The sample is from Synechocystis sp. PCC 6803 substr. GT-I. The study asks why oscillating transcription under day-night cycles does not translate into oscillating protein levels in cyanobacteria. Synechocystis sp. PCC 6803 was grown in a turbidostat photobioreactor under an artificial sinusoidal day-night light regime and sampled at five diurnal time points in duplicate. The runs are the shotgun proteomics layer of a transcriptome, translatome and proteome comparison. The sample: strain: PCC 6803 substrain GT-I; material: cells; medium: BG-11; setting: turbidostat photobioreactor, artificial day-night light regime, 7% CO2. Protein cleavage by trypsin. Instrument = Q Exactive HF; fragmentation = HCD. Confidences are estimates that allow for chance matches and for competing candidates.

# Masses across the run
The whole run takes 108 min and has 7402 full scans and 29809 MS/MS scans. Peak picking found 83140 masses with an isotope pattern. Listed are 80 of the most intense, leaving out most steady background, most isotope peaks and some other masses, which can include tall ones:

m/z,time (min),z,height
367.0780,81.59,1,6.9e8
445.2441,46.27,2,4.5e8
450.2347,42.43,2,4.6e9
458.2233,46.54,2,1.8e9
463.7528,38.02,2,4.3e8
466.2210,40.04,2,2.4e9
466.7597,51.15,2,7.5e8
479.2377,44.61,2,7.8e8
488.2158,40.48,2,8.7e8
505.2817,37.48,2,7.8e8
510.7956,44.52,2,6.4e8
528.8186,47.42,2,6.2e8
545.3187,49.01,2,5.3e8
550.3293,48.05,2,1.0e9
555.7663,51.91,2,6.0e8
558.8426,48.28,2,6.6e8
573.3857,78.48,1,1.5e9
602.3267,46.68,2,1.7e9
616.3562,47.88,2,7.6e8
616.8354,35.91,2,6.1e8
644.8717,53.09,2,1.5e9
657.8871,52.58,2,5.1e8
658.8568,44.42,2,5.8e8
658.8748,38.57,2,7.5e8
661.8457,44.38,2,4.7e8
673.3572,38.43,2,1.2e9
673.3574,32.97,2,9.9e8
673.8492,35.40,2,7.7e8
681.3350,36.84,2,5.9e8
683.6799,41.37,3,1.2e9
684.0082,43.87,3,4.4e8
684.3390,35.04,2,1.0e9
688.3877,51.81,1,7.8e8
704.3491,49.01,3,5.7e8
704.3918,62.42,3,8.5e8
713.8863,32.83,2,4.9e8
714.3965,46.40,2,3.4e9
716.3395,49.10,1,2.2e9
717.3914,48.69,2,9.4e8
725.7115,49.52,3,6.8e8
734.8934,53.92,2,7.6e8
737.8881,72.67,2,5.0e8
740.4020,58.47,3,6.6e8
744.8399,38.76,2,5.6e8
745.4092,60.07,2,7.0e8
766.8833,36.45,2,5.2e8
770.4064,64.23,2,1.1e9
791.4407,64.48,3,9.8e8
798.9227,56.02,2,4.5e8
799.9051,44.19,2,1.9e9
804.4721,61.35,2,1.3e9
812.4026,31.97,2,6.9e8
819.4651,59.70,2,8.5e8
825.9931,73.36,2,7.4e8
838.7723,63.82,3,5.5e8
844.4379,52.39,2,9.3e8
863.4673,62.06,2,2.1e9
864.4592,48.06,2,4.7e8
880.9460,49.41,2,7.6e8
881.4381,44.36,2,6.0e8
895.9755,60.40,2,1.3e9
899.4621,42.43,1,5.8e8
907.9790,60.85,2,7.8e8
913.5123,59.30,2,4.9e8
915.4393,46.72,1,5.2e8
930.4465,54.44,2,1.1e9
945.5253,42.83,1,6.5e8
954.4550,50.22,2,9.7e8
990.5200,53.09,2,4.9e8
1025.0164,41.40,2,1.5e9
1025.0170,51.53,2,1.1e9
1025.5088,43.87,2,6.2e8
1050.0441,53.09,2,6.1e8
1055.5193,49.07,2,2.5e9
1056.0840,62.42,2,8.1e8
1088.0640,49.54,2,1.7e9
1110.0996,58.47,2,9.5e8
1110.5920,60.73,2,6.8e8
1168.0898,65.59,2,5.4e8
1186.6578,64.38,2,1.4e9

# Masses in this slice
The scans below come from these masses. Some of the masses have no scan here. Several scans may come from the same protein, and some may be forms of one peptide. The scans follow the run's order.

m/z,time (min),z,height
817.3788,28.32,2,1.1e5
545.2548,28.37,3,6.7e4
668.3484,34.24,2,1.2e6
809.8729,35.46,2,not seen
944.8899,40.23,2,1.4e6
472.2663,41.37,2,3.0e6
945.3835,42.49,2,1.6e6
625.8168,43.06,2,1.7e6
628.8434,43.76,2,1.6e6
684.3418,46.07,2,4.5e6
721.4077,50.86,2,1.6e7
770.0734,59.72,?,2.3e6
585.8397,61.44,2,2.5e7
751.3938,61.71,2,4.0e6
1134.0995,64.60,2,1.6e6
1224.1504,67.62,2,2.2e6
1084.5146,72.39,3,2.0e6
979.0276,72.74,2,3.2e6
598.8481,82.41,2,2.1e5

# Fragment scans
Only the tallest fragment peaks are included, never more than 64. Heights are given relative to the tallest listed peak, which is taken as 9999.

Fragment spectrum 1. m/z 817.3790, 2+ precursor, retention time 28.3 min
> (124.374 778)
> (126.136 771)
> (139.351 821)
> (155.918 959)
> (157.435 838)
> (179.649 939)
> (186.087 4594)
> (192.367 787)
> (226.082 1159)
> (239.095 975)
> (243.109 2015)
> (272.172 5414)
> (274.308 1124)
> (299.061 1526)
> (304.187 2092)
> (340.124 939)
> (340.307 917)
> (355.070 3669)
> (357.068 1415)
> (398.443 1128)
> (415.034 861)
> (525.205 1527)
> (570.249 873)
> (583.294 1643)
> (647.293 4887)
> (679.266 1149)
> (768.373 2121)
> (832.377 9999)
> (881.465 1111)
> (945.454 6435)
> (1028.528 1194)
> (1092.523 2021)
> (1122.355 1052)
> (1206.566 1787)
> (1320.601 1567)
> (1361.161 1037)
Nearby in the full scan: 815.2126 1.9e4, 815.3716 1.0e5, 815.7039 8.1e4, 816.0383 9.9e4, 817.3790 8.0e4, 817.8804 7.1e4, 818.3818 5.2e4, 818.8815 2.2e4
Peptide matches:
- GQQNNFLGQGM(ox)GNPR (99%)
From: ATP-dependent zinc metalloprotease FtsH 4 (ftsH4, P73437)
Assigned peaks: 186.087 (b2), 243.109 (int QN), 272.172 (y2), 525.205 (b5-NH3), 583.294 (y6-CH4SO), 647.293 (y6), 768.373 (y8-CH4SO), 832.377 (y8), 945.454 (y9), 1028.528 (y10-CH4SO), 1092.523 (y10), 1206.566 (y11), 1320.601 (y12)

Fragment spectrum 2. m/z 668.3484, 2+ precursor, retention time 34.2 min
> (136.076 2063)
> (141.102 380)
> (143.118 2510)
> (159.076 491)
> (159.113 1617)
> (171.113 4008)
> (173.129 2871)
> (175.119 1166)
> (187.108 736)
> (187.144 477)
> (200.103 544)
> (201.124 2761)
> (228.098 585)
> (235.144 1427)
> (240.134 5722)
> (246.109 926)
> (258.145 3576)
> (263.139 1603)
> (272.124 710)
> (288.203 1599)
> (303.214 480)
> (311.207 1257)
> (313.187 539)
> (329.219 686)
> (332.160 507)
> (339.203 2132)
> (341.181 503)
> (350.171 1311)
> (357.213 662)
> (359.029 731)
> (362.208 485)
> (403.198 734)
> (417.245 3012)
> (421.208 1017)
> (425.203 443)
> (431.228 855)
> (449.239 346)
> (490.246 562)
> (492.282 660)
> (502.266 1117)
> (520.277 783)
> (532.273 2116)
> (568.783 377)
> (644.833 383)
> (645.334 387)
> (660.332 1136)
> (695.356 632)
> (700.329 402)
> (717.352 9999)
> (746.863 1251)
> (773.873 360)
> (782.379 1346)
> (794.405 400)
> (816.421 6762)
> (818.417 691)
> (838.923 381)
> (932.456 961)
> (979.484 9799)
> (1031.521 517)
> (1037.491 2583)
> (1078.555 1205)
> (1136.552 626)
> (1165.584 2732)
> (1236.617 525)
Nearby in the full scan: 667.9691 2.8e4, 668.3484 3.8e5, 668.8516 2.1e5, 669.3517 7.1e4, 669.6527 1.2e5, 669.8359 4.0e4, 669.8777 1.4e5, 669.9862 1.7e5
Peptide matches:
- VASVYVGQN(deam)EIR (99%)
From: ATP-dependent zinc metalloprotease FtsH 4 (ftsH4, P73437)
Assigned peaks: 136.076 (imm Y), 143.118 (a2), 159.076 (int AS), 159.113 (int SV-CO), 171.113 (b2), 175.119 (y1), 187.108 (int SV), 235.144 (int VY-CO), 240.134 (b3-H2O), 258.145 (b3), 263.139 (int VY), 288.203 (y2), 329.219 (a4), 339.203 (b4-H2O), 350.171 (y6-H2O^2), 357.213 (b4), 362.208 (int VYV), 417.245 (y3), 421.208 (int ASVY), 449.239 (int SVYV), 490.246 (y8^2), 492.282 (a5), 502.266 (b5-H2O), 520.277 (b5), 532.273 (y4), 660.332 (y5), 700.329 (y6-NH3), 717.352 (y6), 816.421 (y7), 979.484 (y8), 1078.555 (y9), 1165.584 (y10), 1236.617 (y11)

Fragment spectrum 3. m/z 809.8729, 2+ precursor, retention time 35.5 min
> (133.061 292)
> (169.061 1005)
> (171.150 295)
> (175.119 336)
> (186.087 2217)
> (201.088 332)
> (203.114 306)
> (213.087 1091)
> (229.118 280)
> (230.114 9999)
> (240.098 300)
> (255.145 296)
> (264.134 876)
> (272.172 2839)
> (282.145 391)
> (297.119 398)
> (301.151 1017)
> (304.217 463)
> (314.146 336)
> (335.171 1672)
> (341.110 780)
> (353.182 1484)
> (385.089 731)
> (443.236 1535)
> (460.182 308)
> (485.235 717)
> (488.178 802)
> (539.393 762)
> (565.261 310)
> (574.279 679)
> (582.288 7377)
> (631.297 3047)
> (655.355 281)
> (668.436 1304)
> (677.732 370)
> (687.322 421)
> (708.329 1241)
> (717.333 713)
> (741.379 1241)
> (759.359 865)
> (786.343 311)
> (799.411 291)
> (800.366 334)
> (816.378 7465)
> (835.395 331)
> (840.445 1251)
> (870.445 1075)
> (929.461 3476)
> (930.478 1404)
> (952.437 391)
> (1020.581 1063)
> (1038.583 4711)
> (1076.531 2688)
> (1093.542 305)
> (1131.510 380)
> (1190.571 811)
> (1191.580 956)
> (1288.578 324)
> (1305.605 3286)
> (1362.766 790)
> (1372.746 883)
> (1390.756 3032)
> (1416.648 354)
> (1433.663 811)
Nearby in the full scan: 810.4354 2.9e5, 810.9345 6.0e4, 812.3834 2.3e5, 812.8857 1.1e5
Relative to scan 1, this peptide measures about 15.01 Da lighter. Shared peaks include scan 1's b2 and y2. Moved by the same mass: scan 1's y12 to 1305.605.
Peptide matches:
- GQQN(deam)NFLGQGMGNPR (95%)
From: ATP-dependent zinc metalloprotease FtsH 4 (ftsH4, P73437)
Assigned peaks: 169.061 (b2-NH3), 175.119 (y1), 186.087 (b2), 255.145 (y2-NH3), 272.172 (y2), 297.119 (b3-NH3), 314.146 (b3), 443.236 (y4), 574.279 (y5), 631.297 (y6), 717.333 (y13^2), 759.359 (y7), 786.343 (b7-NH3), 816.378 (y8), 929.461 (y9), 1076.531 (y10), 1190.571 (y11), 1191.580 (y11 isotope), 1288.578 (y12-NH3), 1305.605 (y12), 1416.648 (y13-NH3), 1433.663 (y13)

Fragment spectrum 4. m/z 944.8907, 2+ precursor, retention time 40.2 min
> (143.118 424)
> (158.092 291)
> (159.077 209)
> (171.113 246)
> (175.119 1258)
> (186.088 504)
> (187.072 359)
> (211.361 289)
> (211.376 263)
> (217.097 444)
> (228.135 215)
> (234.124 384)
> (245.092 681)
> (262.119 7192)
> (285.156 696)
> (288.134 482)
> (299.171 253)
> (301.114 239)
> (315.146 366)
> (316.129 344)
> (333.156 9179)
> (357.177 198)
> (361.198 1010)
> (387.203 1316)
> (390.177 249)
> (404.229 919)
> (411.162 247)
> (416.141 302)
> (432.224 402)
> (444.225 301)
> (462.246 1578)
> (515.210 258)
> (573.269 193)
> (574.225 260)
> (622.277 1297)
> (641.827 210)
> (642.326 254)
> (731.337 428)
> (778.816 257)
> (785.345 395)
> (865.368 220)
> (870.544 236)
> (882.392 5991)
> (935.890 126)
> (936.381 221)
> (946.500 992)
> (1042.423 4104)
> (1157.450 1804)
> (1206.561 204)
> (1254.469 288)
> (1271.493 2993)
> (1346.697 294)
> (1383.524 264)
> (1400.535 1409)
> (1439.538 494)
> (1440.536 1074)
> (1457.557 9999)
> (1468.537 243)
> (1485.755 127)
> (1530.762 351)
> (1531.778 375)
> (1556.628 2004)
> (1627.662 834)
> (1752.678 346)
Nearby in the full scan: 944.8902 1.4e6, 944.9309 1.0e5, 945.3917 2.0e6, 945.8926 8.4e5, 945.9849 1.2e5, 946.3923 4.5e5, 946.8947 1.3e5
Peptide matches:
- FNAVGENDC(cam)PYC(cam)TWR (99%)
From: Sll0394 protein (sll0394, Q55735)
Assigned peaks: 143.118 (int AV-CO), 158.092 (y1-NH3), 159.077 (int GE-CO), 171.113 (int AV), 175.119 (y1), 186.088 (int NA), 187.072 (int GE), 228.135 (int AVG), 234.124 (a2), 245.092 (b2-NH3), 262.119 (b2), 285.156 (int NAV), 288.134 (int TW), 301.114 (int GEN), 315.146 (b3-H2O), 316.129 (b3-NH3), 333.156 (b3), 357.177 (int AVGE), 361.198 (y2), 404.229 (a4), 416.141 (int GEND), 432.224 (b4), 462.246 (y3), 622.277 (y4), 778.816 (y12^2), 785.345 (y5), 865.368 (y6-NH3), 882.392 (y6), 935.890 (p-H2O^2), 936.381 (p-NH3^2), 1042.423 (y7), 1157.450 (y8), 1254.469 (y9-NH3), 1271.493 (y9), 1400.535 (y10), 1439.538 (y11-H2O), 1440.536 (y11-NH3), 1457.557 (y11), 1556.628 (y12), 1627.662 (y13)

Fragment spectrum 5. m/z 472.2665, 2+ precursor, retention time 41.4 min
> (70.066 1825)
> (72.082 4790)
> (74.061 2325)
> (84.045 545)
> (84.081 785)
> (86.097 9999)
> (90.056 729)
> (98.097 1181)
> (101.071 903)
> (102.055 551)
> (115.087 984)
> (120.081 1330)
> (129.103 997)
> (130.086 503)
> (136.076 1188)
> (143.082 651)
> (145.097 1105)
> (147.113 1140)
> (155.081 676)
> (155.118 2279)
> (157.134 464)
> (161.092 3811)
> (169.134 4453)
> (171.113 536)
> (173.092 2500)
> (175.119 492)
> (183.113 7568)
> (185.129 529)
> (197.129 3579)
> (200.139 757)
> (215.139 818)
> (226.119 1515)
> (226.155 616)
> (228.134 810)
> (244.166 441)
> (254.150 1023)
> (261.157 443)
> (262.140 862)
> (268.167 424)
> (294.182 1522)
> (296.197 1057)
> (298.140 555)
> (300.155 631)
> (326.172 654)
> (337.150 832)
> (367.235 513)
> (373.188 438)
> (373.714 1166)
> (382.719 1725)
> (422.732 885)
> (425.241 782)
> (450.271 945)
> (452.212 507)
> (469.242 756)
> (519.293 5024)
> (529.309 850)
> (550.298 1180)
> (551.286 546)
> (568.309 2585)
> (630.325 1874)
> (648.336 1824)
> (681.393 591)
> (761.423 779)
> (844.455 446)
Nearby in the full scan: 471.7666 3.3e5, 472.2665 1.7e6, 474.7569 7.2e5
Peptide matches: no peptide assigned

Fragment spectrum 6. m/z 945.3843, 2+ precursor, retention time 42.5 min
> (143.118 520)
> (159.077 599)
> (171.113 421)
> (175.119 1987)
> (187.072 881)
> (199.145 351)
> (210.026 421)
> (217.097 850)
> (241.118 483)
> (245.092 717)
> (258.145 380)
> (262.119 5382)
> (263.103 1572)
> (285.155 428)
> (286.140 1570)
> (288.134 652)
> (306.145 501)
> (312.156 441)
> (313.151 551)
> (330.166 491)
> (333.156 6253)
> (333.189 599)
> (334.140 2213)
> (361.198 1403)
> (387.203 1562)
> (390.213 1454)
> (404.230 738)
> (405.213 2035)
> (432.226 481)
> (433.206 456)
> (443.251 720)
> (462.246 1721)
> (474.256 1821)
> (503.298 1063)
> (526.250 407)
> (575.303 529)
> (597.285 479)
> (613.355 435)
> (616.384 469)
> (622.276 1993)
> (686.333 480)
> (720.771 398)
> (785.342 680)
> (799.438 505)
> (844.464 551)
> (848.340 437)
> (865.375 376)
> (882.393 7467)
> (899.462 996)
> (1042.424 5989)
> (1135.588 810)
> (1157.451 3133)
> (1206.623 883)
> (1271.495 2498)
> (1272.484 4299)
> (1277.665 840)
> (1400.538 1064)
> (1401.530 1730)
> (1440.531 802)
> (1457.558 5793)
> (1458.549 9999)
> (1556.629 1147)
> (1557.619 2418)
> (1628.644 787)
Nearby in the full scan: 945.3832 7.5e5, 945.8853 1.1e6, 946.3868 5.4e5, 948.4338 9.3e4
Against scan 4, this peptide measures about 0.99 Da heavier. The peaks in common include scan 4's y1, y2, y3, y4, y5, y6, y7 and y8. Shifted by that mass: that scan's y9 to 1272.484, y10 to 1401.530, y11 to 1458.549, y12 to 1557.619, y13 to 1628.644.
Peptide matches:
- FNAVGEN(deam)DC(cam)PYC(cam)TWR (85%)
From: Sll0394 protein (sll0394, Q55735)
Assigned peaks: 143.118 (int AV-CO), 159.077 (int GE-CO), 171.113 (int AV), 175.119 (y1), 187.072 (int GE), 245.092 (b2-NH3), 262.119 (b2), 285.155 (int NAV), 286.140 (int VGE), 288.134 (int TW), 333.156 (b3), 361.198 (y2), 404.230 (a4), 432.226 (b4), 462.246 (y3), 622.276 (y4), 720.771 (y11-H2O^2), 785.342 (y5), 848.340 (b8), 865.375 (y6-NH3), 882.393 (y6), 1042.424 (y7), 1157.451 (y8), 1272.484 (y9), 1401.530 (y10), 1440.531 (y11-H2O), 1458.549 (y11), 1557.619 (y12), 1628.644 (y13)

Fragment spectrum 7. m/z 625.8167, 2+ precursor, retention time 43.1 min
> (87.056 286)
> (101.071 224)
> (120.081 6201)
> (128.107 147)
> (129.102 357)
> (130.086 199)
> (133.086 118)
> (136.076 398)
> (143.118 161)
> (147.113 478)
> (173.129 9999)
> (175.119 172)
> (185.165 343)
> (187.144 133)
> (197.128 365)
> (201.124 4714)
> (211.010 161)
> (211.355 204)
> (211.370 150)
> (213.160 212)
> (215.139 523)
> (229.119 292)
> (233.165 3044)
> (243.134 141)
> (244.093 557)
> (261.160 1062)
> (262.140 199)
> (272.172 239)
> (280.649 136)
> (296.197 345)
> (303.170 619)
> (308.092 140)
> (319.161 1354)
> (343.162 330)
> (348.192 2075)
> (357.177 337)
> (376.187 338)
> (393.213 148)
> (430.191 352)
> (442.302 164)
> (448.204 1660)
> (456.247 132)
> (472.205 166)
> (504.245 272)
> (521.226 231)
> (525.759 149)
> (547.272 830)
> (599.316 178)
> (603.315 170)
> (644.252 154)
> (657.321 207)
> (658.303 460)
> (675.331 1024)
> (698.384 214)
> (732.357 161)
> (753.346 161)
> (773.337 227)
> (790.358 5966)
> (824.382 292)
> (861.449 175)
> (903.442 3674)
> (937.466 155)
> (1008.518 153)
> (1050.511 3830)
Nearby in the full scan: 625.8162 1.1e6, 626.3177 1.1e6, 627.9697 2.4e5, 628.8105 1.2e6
Peptide matches:
- SLFIDQVEGDK (99%)
From: ATP-dependent zinc metalloprotease FtsH 4 (ftsH4, P73437)
Assigned peaks: 101.071 (imm Q), 120.081 (imm F), 129.102 (y1-H2O), 130.086 (y1-NH3), 147.113 (y1), 173.129 (a2), 201.124 (b2), 229.119 (int ID), 233.165 (int LF-CO), 244.093 (int DQ), 261.160 (int LF), 262.140 (y2), 319.161 (y3), 343.162 (int DQV), 348.192 (b3), 357.177 (int IDQ), 376.187 (int FID), 430.191 (y4-H2O), 448.204 (y4), 456.247 (int IDQV), 472.205 (int DQVE), 504.245 (int FIDQ), 525.759 (y9^2), 547.272 (y5), 657.321 (y6-H2O), 658.303 (y6-NH3), 675.331 (y6), 773.337 (y7-NH3), 790.358 (y7), 903.442 (y8), 1050.511 (y9)

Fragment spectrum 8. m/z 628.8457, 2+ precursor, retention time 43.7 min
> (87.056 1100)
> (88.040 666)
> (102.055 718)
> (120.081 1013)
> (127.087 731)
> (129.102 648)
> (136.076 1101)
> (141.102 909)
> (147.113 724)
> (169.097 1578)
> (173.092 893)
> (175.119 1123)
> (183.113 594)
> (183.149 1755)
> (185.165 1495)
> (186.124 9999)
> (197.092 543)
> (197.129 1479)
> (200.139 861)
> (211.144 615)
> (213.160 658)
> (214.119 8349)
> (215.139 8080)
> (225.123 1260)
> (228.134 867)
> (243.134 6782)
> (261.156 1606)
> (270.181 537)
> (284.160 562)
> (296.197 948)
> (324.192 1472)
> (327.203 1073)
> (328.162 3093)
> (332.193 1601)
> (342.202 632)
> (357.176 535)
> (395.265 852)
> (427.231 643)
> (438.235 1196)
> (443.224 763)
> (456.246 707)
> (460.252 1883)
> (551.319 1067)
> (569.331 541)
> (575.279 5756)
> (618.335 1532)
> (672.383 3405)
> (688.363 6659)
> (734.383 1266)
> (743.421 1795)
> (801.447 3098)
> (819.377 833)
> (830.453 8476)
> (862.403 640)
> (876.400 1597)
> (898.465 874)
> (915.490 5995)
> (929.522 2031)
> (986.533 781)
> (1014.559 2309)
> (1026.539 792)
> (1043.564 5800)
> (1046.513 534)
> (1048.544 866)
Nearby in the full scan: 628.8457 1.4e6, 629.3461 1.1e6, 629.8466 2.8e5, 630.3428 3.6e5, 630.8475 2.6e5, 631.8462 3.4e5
Peptide matches:
- ELVNLIN(deam)QAGGK (99%)
From: Acetylglutamate kinase (argB, P73326)
Assigned peaks: 87.056 (imm N), 102.055 (a1), 129.102 (y1-H2O), 147.113 (y1), 185.165 (int LV-CO), 186.124 (y2-H2O), 200.139 (int NL-CO), 213.160 (int LV), 214.119 (int VN), 215.139 (a2), 225.123 (b2-H2O), 228.134 (int NL), 243.134 (b2), 261.156 (y3), 324.192 (b3-H2O), 327.203 (int LVN), 332.193 (y4), 342.202 (b3), 357.176 (int IN(deam)Q), 438.235 (b4-H2O), 443.224 (y5-NH3), 456.246 (b4), 460.252 (y5), 551.319 (b5-H2O), 569.331 (b5), 575.279 (y6), 688.363 (y7), 801.447 (y8), 898.465 (y9-NH3), 915.490 (y9), 1014.559 (y10)

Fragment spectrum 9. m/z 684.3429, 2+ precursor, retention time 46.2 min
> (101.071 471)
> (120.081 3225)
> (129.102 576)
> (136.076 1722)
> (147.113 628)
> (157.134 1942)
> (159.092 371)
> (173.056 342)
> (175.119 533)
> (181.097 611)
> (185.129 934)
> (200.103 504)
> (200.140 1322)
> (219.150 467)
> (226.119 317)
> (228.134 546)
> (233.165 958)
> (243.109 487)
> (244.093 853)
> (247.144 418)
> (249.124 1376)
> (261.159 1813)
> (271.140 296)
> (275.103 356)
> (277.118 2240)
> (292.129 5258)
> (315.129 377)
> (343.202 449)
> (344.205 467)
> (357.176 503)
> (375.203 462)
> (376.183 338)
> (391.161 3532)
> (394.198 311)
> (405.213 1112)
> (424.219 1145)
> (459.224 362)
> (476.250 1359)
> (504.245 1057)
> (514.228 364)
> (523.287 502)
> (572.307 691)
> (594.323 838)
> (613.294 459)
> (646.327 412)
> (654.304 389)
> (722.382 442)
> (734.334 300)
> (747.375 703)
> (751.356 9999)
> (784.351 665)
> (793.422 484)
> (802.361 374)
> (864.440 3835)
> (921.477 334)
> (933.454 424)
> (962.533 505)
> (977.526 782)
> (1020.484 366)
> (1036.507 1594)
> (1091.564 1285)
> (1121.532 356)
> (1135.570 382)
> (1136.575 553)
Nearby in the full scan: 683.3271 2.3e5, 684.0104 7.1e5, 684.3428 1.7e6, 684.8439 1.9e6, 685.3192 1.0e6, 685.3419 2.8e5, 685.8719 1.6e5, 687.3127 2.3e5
Peptide matches:
- FENILPGQYMR (99%)
From: Sll0394 protein (sll0394, Q55735)
Assigned peaks: 101.071 (imm Q), 120.081 (imm F), 136.076 (imm Y), 175.119 (y1), 200.140 (int NI-CO), 228.134 (int NI), 244.093 (int EN), 249.124 (a2), 277.118 (b2), 292.129 (int QY), 357.176 (int ENI), 376.183 (y6^2), 391.161 (b3), 476.250 (a4), 504.245 (b4), 654.304 (y5), 734.334 (y6-NH3), 751.356 (y6), 864.440 (y7), 977.526 (y8), 1091.564 (y9)

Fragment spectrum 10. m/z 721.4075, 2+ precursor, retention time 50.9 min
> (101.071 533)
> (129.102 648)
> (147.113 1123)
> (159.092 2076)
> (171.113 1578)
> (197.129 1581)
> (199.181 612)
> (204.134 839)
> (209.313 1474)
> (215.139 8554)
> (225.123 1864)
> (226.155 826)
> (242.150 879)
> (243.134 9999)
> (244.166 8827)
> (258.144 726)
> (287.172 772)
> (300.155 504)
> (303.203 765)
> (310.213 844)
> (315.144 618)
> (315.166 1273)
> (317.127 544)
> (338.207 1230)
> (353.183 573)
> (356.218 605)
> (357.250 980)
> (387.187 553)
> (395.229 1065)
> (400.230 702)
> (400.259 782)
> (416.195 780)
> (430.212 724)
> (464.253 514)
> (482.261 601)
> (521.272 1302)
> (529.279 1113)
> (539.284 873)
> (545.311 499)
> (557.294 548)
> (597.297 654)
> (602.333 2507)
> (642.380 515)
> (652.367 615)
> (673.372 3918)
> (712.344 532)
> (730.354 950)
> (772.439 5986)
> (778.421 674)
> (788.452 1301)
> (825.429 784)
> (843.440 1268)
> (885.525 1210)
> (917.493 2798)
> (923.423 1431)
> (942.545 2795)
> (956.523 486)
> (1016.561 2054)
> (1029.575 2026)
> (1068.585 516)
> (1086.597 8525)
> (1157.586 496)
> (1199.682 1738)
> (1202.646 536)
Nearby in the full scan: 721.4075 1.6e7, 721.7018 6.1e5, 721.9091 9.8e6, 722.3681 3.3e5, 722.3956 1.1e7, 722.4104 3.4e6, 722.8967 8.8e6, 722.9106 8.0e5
Peptide matches:
- ELIGSGIVAGGMIPK (99%)
From: Acetylglutamate kinase (argB, P73326)
Assigned peaks: 129.102 (y1-H2O), 147.113 (y1), 171.113 (int IG), 215.139 (a2), 225.123 (b2-H2O), 226.155 (y2-H2O), 243.134 (b2), 244.166 (y2), 258.144 (int IGS), 315.166 (int IGSG), 317.127 (int AGGM), 338.207 (b3-H2O), 356.218 (b3), 357.250 (y3), 395.229 (b4-H2O), 482.261 (b5-H2O), 539.284 (b6-H2O), 545.311 (y5), 557.294 (b6), 602.333 (y6), 652.367 (b7-H2O), 673.372 (y7), 772.439 (y8), 885.525 (y9), 942.545 (y10), 1029.575 (y11), 1068.585 (y12-H2O), 1086.597 (y12), 1199.682 (y13)

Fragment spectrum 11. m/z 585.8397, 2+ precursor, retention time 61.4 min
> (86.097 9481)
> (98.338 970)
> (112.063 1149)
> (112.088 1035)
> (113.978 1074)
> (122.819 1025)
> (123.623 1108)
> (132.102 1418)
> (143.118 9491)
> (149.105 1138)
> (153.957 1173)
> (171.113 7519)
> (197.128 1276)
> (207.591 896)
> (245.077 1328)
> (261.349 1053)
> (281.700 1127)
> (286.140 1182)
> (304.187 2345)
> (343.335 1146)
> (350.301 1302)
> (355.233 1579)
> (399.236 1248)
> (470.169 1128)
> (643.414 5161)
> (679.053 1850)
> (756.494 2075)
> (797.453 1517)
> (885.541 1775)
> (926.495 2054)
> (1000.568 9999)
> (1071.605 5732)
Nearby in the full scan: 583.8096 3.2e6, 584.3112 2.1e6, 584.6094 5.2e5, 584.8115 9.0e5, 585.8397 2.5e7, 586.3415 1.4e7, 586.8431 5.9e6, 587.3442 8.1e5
Peptide matches:
- VADELLRELL (99%)
From: Slr0110 protein (slr0110, Q55886)
Assigned peaks: 86.097 (imm L/I), 112.088 (imm R-NH3), 132.102 (y1), 143.118 (a2), 171.113 (b2), 245.077 (int DE), 286.140 (b3), 399.236 (int LRE), 643.414 (y5), 756.494 (y6), 797.453 (b7), 885.541 (y7), 926.495 (b8), 1000.568 (y8), 1071.605 (y9)

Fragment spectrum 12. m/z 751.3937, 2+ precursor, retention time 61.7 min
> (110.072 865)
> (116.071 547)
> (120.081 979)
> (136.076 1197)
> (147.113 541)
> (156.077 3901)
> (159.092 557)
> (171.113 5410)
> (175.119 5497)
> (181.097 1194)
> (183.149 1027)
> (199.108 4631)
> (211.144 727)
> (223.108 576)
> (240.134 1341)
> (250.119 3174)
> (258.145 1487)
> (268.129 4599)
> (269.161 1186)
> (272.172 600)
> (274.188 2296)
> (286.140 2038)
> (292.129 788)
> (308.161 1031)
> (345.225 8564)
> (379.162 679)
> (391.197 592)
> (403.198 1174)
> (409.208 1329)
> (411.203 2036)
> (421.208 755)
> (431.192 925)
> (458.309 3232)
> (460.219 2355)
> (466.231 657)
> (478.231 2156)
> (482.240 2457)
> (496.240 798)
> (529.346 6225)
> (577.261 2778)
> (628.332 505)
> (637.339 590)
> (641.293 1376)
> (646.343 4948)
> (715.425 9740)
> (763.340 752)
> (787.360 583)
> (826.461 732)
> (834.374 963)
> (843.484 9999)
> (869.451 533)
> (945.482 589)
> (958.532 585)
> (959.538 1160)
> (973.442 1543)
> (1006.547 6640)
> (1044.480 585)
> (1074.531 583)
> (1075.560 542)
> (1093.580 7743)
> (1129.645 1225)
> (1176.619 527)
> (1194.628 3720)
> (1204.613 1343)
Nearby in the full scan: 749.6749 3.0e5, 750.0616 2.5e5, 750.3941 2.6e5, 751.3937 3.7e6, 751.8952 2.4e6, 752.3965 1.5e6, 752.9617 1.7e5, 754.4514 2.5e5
Peptide matches:
- (pyro)-QVPTSYQWAIAVR (99%)
From: Slr1732 protein (slr1732, P73716)
Assigned peaks: 136.076 (imm Y), 159.092 (imm W), 171.113 (int AV), 175.119 (y1), 181.097 (int PT-H2O), 199.108 (int PT), 268.129 (int PTS-H2O), 274.188 (y2), 286.140 (int PTS), 292.129 (int YQ), 308.161 (b3), 345.225 (y3), 379.162 (int SYQ), 391.197 (b4-H2O), 409.208 (b4), 458.309 (y4), 478.231 (b5-H2O), 496.240 (b5), 529.346 (y5), 577.261 (int PTSYQ), 637.339 (y11-H2O^2), 641.293 (b6-H2O), 646.343 (y11^2), 715.425 (y6), 763.340 (int PTSYQW), 787.360 (b7), 826.461 (y7-NH3), 843.484 (y7), 973.442 (b8), 1006.547 (y8), 1044.480 (b9), 1075.560 (y9-H2O), 1093.580 (y9), 1176.619 (y10-H2O), 1194.628 (y10)

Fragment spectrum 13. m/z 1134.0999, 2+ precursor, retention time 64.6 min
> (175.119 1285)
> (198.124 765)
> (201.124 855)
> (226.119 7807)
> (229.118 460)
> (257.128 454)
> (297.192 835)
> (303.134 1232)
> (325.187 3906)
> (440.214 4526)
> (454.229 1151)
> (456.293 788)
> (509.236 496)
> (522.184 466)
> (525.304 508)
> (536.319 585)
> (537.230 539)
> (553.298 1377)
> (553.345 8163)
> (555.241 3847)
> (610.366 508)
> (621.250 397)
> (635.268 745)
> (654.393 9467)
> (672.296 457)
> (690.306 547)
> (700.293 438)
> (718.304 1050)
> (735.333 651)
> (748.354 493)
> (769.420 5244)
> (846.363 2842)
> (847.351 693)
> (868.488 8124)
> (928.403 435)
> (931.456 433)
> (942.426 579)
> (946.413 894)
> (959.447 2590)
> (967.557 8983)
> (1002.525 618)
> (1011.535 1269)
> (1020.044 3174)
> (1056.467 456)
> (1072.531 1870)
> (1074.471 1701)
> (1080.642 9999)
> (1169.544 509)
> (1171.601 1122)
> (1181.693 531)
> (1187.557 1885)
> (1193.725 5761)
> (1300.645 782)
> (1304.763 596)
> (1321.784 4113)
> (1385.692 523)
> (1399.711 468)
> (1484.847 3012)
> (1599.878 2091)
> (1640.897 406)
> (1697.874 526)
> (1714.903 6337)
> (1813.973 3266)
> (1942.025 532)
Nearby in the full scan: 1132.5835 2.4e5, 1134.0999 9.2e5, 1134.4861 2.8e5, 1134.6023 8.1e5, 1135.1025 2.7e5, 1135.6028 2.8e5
Peptide matches:
- DLPQVDDYQIIVVDTPPALR (99%)
From: Slr0110 protein (slr0110, Q55886)
Assigned peaks: 175.119 (y1), 198.124 (int PQ-CO), 201.124 (a2), 226.119 (int PQ), 229.118 (b2), 325.187 (int PQV), 440.214 (int PQVD), 454.229 (b4), 456.293 (y4), 522.184 (int DDYQ), 525.304 (a5), 536.319 (y5-NH3), 553.298 (b5), 553.345 (y5), 555.241 (int PQVDD), 654.393 (y6), 718.304 (int PQVDDY), 769.420 (y7), 868.488 (y8), 928.403 (b8-H2O), 946.413 (b8), 967.557 (y9), 1011.535 (y18-NH3^2), 1020.044 (y18^2), 1056.467 (b9-H2O), 1074.471 (b9), 1080.642 (y10), 1169.544 (b10-H2O), 1187.557 (b10), 1193.725 (y11), 1300.645 (b11), 1304.763 (y12-NH3), 1321.784 (y12), 1399.711 (b12), 1484.847 (y13), 1599.878 (y14), 1697.874 (y15-NH3), 1714.903 (y15), 1813.973 (y16), 1942.025 (y17)

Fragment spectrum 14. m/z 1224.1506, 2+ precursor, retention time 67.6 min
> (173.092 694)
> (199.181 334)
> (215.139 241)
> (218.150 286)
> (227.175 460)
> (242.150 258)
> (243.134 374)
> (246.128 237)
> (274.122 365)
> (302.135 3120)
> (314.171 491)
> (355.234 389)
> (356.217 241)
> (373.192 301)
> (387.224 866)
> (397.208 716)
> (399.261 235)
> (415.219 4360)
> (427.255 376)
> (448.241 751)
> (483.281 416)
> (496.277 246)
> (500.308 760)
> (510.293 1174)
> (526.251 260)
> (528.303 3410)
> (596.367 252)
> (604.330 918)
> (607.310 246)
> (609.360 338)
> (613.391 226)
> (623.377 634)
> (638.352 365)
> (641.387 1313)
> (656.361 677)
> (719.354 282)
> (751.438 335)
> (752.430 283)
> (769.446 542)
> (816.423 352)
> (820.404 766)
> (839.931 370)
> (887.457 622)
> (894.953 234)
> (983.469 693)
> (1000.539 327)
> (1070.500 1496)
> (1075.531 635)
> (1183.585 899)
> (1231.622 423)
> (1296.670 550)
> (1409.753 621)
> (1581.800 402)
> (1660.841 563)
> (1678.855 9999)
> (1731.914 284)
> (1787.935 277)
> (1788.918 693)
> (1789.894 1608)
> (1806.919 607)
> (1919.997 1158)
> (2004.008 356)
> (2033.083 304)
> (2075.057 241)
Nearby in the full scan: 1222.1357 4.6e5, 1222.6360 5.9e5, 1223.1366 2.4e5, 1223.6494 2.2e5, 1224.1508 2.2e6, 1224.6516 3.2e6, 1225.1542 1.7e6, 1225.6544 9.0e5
Peptide matches:
- TAEIILQPGDLLLSYTDGVTEAK (99%)
From: histidine kinase (slr1983, P74139)
Assigned peaks: 173.092 (b2), 199.181 (int II-CO), 215.139 (int EI-CO), 218.150 (y2), 227.175 (int II), 242.150 (int LQ), 243.134 (int EI), 302.135 (b3), 314.171 (int AEI), 355.234 (int ILQ), 356.217 (int EII), 387.224 (a4), 397.208 (b4-H2O), 415.219 (b4), 427.255 (int AEII), 448.241 (y4), 496.277 (int PGDLL), 500.308 (a5), 510.293 (b5-H2O), 528.303 (b5), 604.330 (y6), 609.360 (int PGDLLL), 613.391 (a6), 623.377 (b6-H2O), 641.387 (b6), 719.354 (y7), 751.438 (b7-H2O), 769.446 (b7), 820.404 (y8), 839.931 (y16^2), 894.953 (y17-H2O^2), 983.469 (y9), 1070.500 (y10), 1183.585 (y11), 1296.670 (y12), 1409.753 (y13), 1581.800 (y15), 1660.841 (y16-H2O), 1678.855 (y16), 1788.918 (y17-H2O), 1789.894 (y17-NH3), 1806.919 (y17), 1919.997 (y18), 2033.083 (y19)

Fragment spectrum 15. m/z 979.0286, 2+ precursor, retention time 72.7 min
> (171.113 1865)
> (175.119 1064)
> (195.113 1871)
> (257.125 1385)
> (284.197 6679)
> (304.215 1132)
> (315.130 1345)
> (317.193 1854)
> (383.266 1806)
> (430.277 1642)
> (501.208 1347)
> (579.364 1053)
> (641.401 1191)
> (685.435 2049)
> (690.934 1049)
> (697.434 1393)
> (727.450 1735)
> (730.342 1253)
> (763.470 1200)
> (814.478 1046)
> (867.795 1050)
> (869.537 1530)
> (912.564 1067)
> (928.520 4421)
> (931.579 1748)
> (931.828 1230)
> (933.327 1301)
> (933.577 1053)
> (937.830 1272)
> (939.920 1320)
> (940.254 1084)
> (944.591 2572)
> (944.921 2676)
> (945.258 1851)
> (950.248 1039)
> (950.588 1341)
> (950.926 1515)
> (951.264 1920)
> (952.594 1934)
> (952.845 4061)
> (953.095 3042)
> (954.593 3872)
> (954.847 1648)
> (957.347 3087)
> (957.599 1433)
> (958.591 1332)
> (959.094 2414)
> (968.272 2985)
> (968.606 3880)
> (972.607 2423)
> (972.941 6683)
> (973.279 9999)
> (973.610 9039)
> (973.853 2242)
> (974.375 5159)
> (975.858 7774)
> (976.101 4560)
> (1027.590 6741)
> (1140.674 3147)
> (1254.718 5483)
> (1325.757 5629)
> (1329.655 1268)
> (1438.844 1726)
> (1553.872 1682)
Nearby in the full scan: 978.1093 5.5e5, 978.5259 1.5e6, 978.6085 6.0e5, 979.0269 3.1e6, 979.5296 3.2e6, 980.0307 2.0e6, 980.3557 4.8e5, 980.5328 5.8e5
Peptide matches:
- GFAGADLANLVNEAALLAAR (99%)
From: ATP-dependent zinc metalloprotease FtsH 4 (ftsH4, P73437)
Assigned peaks: 175.119 (y1), 315.130 (int NEA), 317.193 (y3), 430.277 (y4), 501.208 (b6-H2O), 685.435 (y7), 814.478 (y8), 928.520 (y9), 1027.590 (y10), 1140.674 (y11), 1254.718 (y12), 1325.757 (y13), 1438.844 (y14), 1553.872 (y15)

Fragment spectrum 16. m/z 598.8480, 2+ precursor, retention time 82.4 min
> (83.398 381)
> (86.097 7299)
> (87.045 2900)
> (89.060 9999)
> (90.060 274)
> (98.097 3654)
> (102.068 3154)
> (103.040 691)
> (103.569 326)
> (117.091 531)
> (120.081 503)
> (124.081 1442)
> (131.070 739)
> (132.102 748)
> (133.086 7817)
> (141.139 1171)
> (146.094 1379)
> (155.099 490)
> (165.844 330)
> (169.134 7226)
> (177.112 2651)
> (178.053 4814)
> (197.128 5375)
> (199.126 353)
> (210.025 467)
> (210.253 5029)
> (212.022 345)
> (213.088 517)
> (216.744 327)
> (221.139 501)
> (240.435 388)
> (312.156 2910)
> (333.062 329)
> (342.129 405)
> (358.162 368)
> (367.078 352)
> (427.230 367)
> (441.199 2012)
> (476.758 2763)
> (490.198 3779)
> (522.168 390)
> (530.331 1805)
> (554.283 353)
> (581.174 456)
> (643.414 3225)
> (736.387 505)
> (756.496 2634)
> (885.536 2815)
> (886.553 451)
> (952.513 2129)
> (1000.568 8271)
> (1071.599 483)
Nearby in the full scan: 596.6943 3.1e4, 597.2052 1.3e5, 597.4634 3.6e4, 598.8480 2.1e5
Against scan 11, the neutral mass is about 26.02 Da heavier. The peaks in common include that scan's y1, y5, y6, y7, y8 and y9. Shifted by that mass: that scan's b2 to 197.128, b3 to 312.156, b8 to 952.513.
Peptide matches:
- (+26)-VADELLRELL (85%)
From: Slr0110 protein (slr0110, Q55886)
Assigned peaks: 86.097 (imm L/I), 98.097 (a1), 132.102 (y1), 169.134 (a2), 197.128 (b2), 312.156 (b3), 358.162 (int DEL), 441.199 (b4), 476.758 (b8^2), 530.331 (y4), 554.283 (b5), 643.414 (y5), 756.496 (y6), 885.536 (y7), 952.513 (b8), 1000.568 (y8), 1071.599 (y9)

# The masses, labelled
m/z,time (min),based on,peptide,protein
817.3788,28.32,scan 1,GQQNNFLGQGM(ox)GNPR,ftsH4
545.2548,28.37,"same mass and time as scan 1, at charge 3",GQQNNFLGQGM(ox)GNPR,ftsH4
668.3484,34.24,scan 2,VASVYVGQN(deam)EIR,ftsH4
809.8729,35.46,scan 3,GQQN(deam)NFLGQGMGNPR,ftsH4
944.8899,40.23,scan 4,FNAVGENDC(cam)PYC(cam)TWR,Sll0394 protein (Q55735)
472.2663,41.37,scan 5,not assigned,-
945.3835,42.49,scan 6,FNAVGEN(deam)DC(cam)PYC(cam)TWR,Sll0394 protein (Q55735)
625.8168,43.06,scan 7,SLFIDQVEGDK,ftsH4
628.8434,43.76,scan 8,ELVNLIN(deam)QAGGK,argB
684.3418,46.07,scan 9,FENILPGQYMR,Sll0394 protein (Q55735)
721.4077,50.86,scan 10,ELIGSGIVAGGMIPK,argB
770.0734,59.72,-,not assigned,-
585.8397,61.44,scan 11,VADELLRELL,Slr0110 protein (Q55886)
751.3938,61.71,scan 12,(pyro)-QVPTSYQWAIAVR,Slr1732 protein (P73716)
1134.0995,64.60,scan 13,DLPQVDDYQIIVVDTPPALR,Slr0110 protein (Q55886)
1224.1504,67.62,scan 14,TAEIILQPGDLLLSYTDGVTEAK,histidine kinase (P74139)
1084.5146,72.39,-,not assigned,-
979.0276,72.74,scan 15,GFAGADLANLVNEAALLAAR,ftsH4
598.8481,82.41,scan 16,(+26)-VADELLRELL,Slr0110 protein (Q55886)

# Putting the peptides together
- Scans 1, 2, 3, 7 and 15: 4 peptides of ATP-dependent zinc metalloprotease FtsH 4 (ftsH4, P73437). These scans cover residues 45-67, 379-398 and 544-558 of its 628 residues.
- Scans 4, 6 and 9: 2 peptides of Sll0394 protein (sll0394, Q55735). These scans cover residues 179-204 of its 208 residues.
- Scans 8 and 10: 2 peptides of Acetylglutamate kinase (argB, P73326). These scans cover residues 115-126 and 236-250 of its 297 residues.
- Scans 11, 13 and 16: 2 peptides of Slr0110 protein (slr0110, Q55886). These scans cover residues 72-91 and 202-211 of its 211 residues.